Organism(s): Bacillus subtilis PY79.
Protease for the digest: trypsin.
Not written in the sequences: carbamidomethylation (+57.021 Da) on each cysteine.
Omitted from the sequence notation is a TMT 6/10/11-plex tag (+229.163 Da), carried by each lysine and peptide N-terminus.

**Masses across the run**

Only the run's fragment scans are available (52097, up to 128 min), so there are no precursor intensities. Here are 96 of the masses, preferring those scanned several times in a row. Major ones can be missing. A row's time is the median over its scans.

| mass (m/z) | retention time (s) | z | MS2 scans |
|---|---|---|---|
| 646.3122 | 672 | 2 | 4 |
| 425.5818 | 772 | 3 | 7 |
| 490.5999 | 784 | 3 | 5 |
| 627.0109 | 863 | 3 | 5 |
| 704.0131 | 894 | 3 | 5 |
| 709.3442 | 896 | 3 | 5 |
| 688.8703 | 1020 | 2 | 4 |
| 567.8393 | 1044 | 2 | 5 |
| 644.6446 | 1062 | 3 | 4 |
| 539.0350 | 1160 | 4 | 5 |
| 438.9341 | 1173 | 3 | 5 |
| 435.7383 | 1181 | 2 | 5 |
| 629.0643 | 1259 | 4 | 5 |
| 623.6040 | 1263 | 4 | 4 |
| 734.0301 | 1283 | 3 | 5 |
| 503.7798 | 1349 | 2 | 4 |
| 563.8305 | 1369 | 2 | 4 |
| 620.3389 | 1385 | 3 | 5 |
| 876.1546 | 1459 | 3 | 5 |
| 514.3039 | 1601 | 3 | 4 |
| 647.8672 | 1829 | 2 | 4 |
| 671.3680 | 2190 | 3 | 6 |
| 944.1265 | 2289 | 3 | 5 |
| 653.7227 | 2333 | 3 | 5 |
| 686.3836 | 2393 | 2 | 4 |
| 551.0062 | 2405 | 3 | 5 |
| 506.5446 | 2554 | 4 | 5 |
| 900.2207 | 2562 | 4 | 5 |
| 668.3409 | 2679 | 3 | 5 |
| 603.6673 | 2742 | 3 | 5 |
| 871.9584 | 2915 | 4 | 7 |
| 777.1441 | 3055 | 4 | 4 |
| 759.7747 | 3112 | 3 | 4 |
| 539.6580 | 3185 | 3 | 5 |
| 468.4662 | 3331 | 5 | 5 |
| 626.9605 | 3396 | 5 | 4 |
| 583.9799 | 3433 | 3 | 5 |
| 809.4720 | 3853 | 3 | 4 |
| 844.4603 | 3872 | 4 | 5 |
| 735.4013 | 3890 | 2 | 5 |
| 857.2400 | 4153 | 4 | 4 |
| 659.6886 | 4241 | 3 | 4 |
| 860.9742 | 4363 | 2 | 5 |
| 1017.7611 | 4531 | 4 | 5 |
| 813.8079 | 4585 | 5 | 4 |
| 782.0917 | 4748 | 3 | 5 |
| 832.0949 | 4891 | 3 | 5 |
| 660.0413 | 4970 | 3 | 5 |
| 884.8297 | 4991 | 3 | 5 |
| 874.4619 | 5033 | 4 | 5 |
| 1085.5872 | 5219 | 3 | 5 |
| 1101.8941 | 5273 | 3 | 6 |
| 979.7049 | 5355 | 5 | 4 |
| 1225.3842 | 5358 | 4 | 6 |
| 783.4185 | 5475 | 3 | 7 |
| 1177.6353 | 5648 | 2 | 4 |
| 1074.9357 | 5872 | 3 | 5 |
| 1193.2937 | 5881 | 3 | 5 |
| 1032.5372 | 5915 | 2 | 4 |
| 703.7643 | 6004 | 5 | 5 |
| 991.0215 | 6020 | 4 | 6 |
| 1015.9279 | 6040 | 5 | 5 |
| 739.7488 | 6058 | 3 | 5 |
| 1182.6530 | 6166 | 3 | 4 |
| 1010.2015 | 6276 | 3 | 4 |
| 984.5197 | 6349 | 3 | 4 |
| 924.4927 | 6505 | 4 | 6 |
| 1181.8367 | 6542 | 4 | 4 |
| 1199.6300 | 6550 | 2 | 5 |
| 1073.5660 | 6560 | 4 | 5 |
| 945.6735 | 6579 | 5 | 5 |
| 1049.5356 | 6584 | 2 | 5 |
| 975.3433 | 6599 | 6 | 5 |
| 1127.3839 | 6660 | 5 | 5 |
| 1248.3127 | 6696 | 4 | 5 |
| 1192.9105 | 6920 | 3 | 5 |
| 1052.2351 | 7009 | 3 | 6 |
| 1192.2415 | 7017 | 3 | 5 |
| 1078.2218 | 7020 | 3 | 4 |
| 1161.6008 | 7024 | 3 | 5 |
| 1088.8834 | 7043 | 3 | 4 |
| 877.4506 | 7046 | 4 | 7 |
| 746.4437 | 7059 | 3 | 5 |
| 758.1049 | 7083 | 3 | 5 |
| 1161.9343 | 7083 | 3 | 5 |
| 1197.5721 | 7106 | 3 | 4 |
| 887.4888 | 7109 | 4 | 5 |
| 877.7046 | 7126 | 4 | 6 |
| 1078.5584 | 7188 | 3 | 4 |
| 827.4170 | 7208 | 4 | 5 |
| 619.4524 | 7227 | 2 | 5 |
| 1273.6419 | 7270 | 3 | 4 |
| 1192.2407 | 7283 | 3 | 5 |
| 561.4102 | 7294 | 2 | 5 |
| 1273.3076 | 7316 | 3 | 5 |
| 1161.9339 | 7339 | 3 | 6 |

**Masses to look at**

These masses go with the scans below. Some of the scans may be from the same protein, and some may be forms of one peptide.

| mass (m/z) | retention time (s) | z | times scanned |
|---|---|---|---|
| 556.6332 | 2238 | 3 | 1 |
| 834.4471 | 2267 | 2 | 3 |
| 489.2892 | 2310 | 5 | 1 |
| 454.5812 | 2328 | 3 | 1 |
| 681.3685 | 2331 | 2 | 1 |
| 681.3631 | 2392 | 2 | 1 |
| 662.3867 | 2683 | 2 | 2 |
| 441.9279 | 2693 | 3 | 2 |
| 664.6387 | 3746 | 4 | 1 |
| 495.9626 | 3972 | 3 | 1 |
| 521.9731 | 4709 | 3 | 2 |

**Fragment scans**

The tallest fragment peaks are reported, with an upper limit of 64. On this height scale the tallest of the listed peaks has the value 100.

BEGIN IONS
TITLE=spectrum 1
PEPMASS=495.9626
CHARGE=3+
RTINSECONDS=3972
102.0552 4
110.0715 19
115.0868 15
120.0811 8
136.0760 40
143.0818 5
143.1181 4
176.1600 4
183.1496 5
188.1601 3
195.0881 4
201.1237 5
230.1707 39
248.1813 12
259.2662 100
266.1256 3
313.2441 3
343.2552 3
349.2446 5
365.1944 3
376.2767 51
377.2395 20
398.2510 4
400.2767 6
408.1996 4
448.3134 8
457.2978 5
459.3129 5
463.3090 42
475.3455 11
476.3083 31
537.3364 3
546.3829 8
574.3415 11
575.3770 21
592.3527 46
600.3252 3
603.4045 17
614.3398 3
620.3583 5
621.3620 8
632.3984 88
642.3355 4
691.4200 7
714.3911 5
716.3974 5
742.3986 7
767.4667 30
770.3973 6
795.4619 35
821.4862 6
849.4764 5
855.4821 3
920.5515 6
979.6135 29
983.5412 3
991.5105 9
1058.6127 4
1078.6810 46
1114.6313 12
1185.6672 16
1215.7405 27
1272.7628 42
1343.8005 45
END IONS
Match: FVVGYVESK
Probability correct: 99%
Fragment ions: 632.3984 is b4 | 376.2767 is y1 | 592.3527 is y3 | 463.3090 is y2 | 136.0760 is imm. Y | 230.1707 is tag ion | 795.4619 is b5 | 476.3083 is b2 | 767.4667 is a5 | 575.3770 is b3 | 377.2395 is b1 | 574.3415 is y3-H2O | 448.3134 is a2 | 120.0811 is imm. F | 691.4200 is y4 | 349.2446 is a1 | 102.0552 is imm. E

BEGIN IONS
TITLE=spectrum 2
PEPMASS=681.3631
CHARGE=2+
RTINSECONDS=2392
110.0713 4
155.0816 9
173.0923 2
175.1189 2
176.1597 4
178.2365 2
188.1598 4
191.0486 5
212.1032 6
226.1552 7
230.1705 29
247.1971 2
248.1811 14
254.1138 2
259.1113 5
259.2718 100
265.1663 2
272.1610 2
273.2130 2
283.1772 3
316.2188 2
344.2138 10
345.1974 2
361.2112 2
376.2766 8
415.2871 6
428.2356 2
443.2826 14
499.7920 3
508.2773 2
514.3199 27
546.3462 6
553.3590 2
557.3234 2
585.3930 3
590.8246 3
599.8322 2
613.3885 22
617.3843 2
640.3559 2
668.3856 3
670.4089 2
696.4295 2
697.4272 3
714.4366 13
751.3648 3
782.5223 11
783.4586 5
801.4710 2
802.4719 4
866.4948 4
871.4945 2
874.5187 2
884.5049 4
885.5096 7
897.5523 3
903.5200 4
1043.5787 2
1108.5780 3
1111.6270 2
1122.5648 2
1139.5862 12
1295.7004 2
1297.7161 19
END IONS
Match: M[+15.9949]NAFYNK
Probability correct: 80%
Fragment ions: 230.1705 is tag ion | 376.2766 is y1 | 871.4945 is y5

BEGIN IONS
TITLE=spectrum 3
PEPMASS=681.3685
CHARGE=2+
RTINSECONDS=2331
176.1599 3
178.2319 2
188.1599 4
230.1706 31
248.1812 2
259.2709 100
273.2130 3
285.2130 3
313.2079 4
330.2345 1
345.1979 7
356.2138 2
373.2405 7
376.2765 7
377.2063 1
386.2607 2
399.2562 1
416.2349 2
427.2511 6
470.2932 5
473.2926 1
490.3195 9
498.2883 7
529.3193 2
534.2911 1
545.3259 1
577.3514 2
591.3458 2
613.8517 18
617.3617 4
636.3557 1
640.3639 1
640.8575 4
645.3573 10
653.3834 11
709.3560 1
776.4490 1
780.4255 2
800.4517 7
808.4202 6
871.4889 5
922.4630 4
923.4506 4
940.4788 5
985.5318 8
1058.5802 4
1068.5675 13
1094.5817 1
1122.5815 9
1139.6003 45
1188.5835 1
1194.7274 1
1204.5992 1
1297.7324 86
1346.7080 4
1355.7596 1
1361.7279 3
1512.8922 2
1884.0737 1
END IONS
Match: M[+15.9949]NAFYNK
Probability correct: 90%
Fragment ions: 230.1706 is tag ion | 653.3834 is y3 | 645.3573 is b4-CH4SO | 490.3195 is y2 | 985.5318 is y6 | 800.4517 is y4 | 498.2883 is b3-CH4SO | 376.2765 is y1 | 808.4202 is b5-CH4SO | 427.2511 is b2-CH4SO | 871.4889 is y5 | 922.4630 is b6-CH4SO | 1361.7279 is prec | 473.2926 is y2-NH3 | 377.2063 is b1 | 534.2911 is a3 | 636.3557 is y3-NH3 | 709.3560 is b4

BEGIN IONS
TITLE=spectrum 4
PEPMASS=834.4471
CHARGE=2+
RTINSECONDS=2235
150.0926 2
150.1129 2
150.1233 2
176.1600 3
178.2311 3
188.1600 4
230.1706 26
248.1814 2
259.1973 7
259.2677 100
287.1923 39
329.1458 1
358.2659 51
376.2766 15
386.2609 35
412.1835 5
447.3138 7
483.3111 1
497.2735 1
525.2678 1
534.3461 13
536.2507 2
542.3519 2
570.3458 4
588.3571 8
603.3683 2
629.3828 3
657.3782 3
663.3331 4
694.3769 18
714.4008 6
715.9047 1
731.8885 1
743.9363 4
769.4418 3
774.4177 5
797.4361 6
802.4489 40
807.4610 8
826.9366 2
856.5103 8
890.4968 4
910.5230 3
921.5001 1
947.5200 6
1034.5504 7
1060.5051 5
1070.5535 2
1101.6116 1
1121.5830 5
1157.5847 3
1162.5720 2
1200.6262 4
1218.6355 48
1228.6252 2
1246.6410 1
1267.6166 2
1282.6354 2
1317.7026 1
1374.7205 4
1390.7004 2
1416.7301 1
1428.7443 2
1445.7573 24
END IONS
Match: GVPSSGM[+15.9949]ICSAK
Probability correct: 99%
Fragment ions: 358.2659 is a2 | 1218.6355 is y10-CH4SO | 802.4489 is prec-CH4SO++ | 287.1923 is b1 | 386.2609 is b2 | 230.1706 is tag ion | 694.3769 is y4 | 376.2766 is y1 | 534.3461 is y3 | 807.4610 is y5 | 1034.5504 is y8-CH4SO | 447.3138 is y2 | 259.1973 is a1 | 714.4008 is b6 | 797.4361 is b7-CH4SO | 947.5200 is y7-CH4SO | 1121.5830 is y9-CH4SO | 570.3458 is b4 | 890.4968 is y6-CH4SO | 1157.5847 is b10-CH4SO | 657.3782 is b5 | 629.3828 is a5 | 910.5230 is b8-CH4SO | 1070.5535 is b9-CH4SO | 542.3519 is a4 | 1282.6354 is y10 | 1228.6252 is b11-CH4SO | 1317.7026 is y11-CH4SO | 329.1458 is int. PSSG | 483.3111 is b3

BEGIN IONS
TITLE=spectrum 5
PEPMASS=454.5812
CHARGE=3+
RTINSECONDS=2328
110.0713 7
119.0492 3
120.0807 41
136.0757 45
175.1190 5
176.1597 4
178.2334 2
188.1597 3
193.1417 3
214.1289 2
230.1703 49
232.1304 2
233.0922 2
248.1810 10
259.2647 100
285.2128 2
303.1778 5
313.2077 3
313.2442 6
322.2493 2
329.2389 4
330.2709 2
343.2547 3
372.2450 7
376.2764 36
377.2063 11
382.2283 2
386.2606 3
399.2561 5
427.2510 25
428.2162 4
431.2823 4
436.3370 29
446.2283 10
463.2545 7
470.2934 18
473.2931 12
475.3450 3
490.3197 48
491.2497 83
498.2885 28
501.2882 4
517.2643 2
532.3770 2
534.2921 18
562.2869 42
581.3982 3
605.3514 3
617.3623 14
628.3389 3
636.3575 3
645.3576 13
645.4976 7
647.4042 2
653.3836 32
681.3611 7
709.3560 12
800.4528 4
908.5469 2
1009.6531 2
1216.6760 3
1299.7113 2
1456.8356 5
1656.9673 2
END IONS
The same neutral mass as scan 3, in a different charge state and at about the same time. Recurring here: that scan's b1, b4, y1, y2, y3 and y4.
Match: M[+15.9949]NAFYNK
Probability correct: 99%
Fragment ions: 491.2497 is b2 | 230.1703 is tag ion | 490.3197 is y2 | 136.0757 is imm. Y | 562.2869 is b3 | 120.0807 is imm. F | 376.2764 is y1 | 653.3836 is y3 | 498.2885 is b3-CH4SO | 427.2510 is b2-CH4SO | 534.2921 is a3 | 645.3576 is b4-CH4SO | 473.2931 is y2-NH3 | 709.3560 is b4 | 377.2063 is b1 | 463.2545 is a2 | 681.3611 is a4 | 800.4528 is y4 | 636.3575 is y3-NH3

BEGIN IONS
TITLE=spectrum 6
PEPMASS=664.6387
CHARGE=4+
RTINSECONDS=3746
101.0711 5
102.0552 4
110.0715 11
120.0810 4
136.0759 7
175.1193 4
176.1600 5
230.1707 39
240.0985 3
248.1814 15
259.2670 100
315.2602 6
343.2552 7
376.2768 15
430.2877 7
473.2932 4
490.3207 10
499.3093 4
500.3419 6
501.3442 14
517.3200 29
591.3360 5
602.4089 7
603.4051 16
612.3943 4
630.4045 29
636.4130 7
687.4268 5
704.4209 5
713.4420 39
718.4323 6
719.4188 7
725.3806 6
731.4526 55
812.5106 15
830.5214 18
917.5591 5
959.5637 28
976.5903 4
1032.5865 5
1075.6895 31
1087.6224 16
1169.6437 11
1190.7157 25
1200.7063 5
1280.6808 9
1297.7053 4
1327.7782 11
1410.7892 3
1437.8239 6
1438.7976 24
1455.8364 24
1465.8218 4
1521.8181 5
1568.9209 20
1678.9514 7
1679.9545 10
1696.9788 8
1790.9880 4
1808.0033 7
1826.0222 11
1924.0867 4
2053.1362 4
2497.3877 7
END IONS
Match: LSSITVEQIQHDKDLNK
Probability correct: 99%
Fragment ions: 731.4526 is b5 | 713.4420 is b5-H2O | 230.1707 is tag ion | 1075.6895 is y5 | 630.4045 is b4 | 517.3200 is b3 | 959.5637 is b7 | 1190.7157 is y6 | 1438.7976 is y8-NH3 | 1455.8364 is y8 | 1568.9209 is y9 | 830.5214 is b6 | 603.4051 is y3 | 1087.6224 is b8 | 376.2768 is y1 | 812.5106 is b6-H2O | 1826.0222 is y11 | 110.0715 is imm. H | 1327.7782 is y7 | 490.3207 is y2 | 1679.9545 is y10-NH3 | 1696.9788 is y10 | 343.2552 is b1 | 430.2877 is b2 | 1808.0033 is y11-H2O | 719.4188 is y8-H2O++ | 602.4089 is a4 | 315.2602 is a1 | 1437.8239 is y8-H2O | 725.3806 is int. HDKD | 718.4323 is y4 | 1200.7063 is b9 | 101.0711 is imm. Q | 612.3943 is b4-H2O | 1465.8218 is b11 | 499.3093 is b3-H2O | 102.0552 is imm. E | 473.2932 is y2-NH3 | 2053.1362 is b14

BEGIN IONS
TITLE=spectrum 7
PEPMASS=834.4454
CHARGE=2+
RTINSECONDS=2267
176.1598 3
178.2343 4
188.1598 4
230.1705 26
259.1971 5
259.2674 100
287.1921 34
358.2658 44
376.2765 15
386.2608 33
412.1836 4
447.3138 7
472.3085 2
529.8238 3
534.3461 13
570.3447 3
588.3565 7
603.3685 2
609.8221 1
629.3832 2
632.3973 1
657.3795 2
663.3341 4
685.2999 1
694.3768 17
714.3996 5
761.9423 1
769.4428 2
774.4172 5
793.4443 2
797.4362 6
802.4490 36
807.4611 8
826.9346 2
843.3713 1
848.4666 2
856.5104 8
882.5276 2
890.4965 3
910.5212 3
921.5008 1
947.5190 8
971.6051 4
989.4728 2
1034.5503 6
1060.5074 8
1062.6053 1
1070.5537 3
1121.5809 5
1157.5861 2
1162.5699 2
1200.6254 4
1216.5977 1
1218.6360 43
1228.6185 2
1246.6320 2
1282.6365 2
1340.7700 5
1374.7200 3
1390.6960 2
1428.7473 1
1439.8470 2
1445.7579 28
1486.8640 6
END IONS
The same precursor as scan 4. Recurring here: scan 4's b5, b6, y1, y2, y3, y4, y5 and y10.
Match: GVPSSGM[+15.9949]ICSAK
Probability correct: 99%
Fragment ions: 358.2658 is a2 | 1218.6360 is y10-CH4SO | 802.4490 is prec-CH4SO++ | 287.1921 is b1 | 386.2608 is b2 | 230.1705 is tag ion | 694.3768 is y4 | 376.2765 is y1 | 534.3461 is y3 | 947.5190 is y7-CH4SO | 807.4611 is y5 | 447.3138 is y2 | 797.4362 is b7-CH4SO | 1034.5503 is y8-CH4SO | 714.3996 is b6 | 259.1971 is a1 | 1121.5809 is y9-CH4SO | 1070.5537 is b9-CH4SO | 890.4965 is y6-CH4SO | 570.3447 is b4 | 910.5212 is b8-CH4SO | 1157.5861 is b10-CH4SO | 1282.6365 is y10 | 629.3832 is a5 | 657.3795 is b5 | 1228.6185 is b11-CH4SO

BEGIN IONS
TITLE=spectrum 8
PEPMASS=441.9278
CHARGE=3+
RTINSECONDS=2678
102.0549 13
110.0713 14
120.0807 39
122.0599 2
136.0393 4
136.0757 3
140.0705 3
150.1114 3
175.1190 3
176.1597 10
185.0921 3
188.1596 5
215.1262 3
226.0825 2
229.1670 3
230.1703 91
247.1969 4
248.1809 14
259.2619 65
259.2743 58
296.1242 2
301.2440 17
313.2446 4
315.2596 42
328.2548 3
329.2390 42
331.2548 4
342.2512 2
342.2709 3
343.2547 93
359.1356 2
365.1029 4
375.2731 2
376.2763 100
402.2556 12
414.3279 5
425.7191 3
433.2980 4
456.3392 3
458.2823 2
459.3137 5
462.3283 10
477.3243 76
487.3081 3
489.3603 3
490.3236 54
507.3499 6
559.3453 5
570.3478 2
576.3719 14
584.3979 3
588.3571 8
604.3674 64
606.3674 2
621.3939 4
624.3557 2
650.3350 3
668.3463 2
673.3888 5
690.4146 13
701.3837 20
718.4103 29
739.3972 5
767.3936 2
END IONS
Match: IFNNETK
Probability correct: 99%
Fragment ions: 376.2763 is y1 | 343.2547 is b1 | 230.1703 is tag ion | 477.3243 is y2 | 604.3674 is b3 | 490.3236 is b2 | 315.2596 is a1 | 120.0807 is imm. F | 718.4103 is b4 | 701.3837 is b4-NH3 | 576.3719 is a3 | 690.4146 is a4 | 102.0549 is imm. E | 462.3283 is a2 | 588.3571 is y3-H2O | 459.3137 is y2-H2O | 606.3674 is y3

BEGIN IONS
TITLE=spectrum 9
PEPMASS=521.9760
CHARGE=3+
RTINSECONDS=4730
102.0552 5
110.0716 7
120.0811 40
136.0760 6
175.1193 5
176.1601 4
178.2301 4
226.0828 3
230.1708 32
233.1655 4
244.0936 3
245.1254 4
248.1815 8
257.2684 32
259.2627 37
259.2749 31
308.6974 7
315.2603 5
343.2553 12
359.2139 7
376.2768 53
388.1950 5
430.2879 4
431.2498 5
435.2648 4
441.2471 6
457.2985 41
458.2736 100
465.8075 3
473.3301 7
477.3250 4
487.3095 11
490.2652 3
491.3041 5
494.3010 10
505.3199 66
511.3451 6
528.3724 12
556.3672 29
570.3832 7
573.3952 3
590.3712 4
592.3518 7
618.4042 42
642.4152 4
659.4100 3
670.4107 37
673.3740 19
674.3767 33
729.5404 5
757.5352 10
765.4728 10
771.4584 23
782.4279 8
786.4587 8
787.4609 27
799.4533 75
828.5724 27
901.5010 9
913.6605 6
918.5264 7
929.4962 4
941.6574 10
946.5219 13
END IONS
Match: INVNEFLEK
Probability correct: 99%
Fragment ions: 799.4533 is b5 | 505.3199 is y2 | 376.2768 is y1 | 618.4042 is y3 | 457.2985 is b2 | 120.0811 is imm. F | 670.4107 is b4 | 230.1708 is tag ion | 556.3672 is b3 | 771.4584 is a5 | 946.5219 is b6 | 343.2553 is b1 | 528.3724 is a3 | 487.3095 is y2-H2O | 765.4728 is y4 | 782.4279 is b5-NH3 | 918.5264 is a6 | 102.0552 is imm. E | 315.2603 is a1 | 642.4152 is a4 | 929.4962 is b6-NH3 | 226.0828 is int. NE-H2O | 244.0936 is int. NE

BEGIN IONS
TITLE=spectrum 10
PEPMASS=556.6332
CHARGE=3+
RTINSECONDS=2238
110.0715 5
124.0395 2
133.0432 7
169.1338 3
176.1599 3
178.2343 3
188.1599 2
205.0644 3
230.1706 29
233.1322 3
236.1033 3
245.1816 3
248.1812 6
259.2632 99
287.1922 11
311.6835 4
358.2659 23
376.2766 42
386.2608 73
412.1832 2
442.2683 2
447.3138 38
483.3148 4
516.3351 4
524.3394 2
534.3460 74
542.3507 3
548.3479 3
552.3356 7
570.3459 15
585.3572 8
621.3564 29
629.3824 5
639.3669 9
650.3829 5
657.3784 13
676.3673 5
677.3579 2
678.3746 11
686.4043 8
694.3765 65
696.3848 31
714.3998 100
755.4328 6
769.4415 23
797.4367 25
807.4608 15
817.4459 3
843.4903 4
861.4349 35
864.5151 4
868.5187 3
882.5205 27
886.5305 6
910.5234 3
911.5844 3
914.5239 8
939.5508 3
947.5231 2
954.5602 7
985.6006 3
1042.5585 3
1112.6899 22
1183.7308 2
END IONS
Same neutral mass as scan 7, in a different charge state and at about the same time. The peaks in common include scan 7's b4, b5, b6, y1, y2, y3, y4 and y5.
Match: GVPSSGM[+15.9949]ICSAK
Probability correct: 99%
Fragment ions: 714.3998 is b6 | 534.3460 is y3 | 386.2608 is b2 | 694.3765 is y4 | 376.2766 is y1 | 447.3138 is y2 | 861.4349 is b7 | 696.3848 is b6-H2O | 230.1706 is tag ion | 797.4367 is b7-CH4SO | 358.2659 is a2 | 570.3459 is b4 | 807.4608 is y5 | 657.3784 is b5 | 287.1922 is b1 | 639.3669 is b5-H2O | 686.4043 is a6 | 133.0432 is imm. C(cam) | 552.3356 is b4-H2O | 629.3824 is a5 | 676.3673 is y4-H2O | 516.3351 is y3-H2O | 483.3148 is b3 | 542.3507 is a4 | 910.5234 is b8-CH4SO | 205.0644 is int. GM[+15.9949] | 947.5231 is y7-CH4SO

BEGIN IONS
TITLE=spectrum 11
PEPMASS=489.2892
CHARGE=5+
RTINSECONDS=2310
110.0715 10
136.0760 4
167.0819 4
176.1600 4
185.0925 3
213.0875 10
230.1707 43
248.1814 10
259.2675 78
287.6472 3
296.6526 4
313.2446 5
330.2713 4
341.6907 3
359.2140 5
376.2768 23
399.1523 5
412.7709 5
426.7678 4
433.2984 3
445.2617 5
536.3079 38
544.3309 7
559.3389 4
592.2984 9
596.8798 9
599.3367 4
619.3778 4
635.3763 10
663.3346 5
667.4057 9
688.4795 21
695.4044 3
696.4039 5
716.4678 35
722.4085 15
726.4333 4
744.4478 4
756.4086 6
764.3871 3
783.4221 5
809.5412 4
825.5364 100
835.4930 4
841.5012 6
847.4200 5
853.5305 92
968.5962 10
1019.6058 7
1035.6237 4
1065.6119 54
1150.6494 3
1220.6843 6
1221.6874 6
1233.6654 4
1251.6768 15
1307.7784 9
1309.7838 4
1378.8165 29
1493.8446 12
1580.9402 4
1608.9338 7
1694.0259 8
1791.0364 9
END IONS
Match: EKHPNADKLSVCK
Probability correct: 90%
Fragment ions: 825.5364 is a3 | 853.5305 is b3 | 230.1707 is tag ion | 536.3079 is y2 | 716.4678 is b2 | 1378.8165 is y8 | 376.2768 is y1 | 688.4795 is a2 | 722.4085 is y4 | 110.0715 is imm. H | 635.3763 is y3 | 1307.7784 is y7 | 596.8798 is y6++ | 1791.0364 is b10-NH3 | 544.3309 is int. ADK | 359.2140 is b1 | 835.4930 is y5 | 1233.6654 is b7-NH3

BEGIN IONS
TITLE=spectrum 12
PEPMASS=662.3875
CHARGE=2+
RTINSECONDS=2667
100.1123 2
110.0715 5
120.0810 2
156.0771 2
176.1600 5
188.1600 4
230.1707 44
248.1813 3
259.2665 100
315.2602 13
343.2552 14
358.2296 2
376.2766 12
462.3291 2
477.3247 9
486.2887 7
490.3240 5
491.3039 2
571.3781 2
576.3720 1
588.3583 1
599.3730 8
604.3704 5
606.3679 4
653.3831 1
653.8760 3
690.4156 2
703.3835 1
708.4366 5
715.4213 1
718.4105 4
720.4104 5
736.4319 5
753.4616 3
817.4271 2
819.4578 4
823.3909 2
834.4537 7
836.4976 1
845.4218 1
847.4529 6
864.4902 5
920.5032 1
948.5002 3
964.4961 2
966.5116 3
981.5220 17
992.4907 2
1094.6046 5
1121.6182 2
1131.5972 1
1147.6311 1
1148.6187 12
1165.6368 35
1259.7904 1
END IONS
Same neutral mass as scan 8, in a different charge state and at about the same time. Recurring here: that scan's b1, b2, b3, b4, y1, y2 and y3.
Match: IFNNETK
Probability correct: 99%
Fragment ions: 230.1707 is tag ion | 981.5220 is y6 | 343.2552 is b1 | 315.2602 is a1 | 376.2766 is y1 | 477.3247 is y2 | 834.4537 is y5 | 847.4529 is b5 | 720.4104 is y4 | 490.3240 is b2 | 604.3704 is b3 | 718.4105 is b4 | 819.4578 is a5 | 606.3679 is y3 | 653.8760 is prec-NH3++ | 948.5002 is b6 | 690.4156 is a4 | 817.4271 is y5-NH3 | 120.0810 is imm. F | 462.3291 is a2 | 964.4961 is y6-NH3 | 588.3583 is y3-H2O | 703.3835 is y4-NH3 | 576.3720 is a3 | 653.3831 is prec-H2O++ | 920.5032 is a6
Likely interfering peptide: QQLHQFQNQLDK, 3+, precursor 662.37. Ions: 486.2887 is b2 | 491.3039 is y2 | 599.3730 is b3 | 736.4319 is b4 | 864.4902 is b5 | 1121.6182 is y7

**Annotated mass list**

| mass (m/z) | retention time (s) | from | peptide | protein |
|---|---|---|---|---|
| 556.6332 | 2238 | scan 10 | GVPSSGM[+15.9949]ICSAK | ytpR |
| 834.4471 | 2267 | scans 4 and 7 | GVPSSGM[+15.9949]ICSAK | ytpR |
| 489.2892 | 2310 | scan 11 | EKHPNADKLSVCK | ytpR |
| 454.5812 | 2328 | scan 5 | M[+15.9949]NAFYNK | ytpR |
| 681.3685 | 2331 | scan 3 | M[+15.9949]NAFYNK | ytpR |
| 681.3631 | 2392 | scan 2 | M[+15.9949]NAFYNK (uncertain) | ytpR, if the peptide is right |
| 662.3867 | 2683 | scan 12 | IFNNETK | ytpR |
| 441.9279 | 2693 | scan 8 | IFNNETK | ytpR |
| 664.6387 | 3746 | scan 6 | LSSITVEQIQHDKDLNK | resE |
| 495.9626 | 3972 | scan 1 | FVVGYVESK | ytpR |
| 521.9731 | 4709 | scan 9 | INVNEFLEK | resE |

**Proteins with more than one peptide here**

- Scans 1, 3, 4, 5, 7, 8, 10, 11 and 12: 5 peptides of Putative tRNA-binding protein YtpR (ytpR, O34943). These scans cover residues 1-7, 37-43, 96-117 and 162-173 of its 201 residues. Scan 2 may belong here too.
- Scans 6 and 9: 2 peptides of Sensor histidine kinase ResE (resE, P35164). These scans cover residues 99-115 and 440-448 of its 589 residues.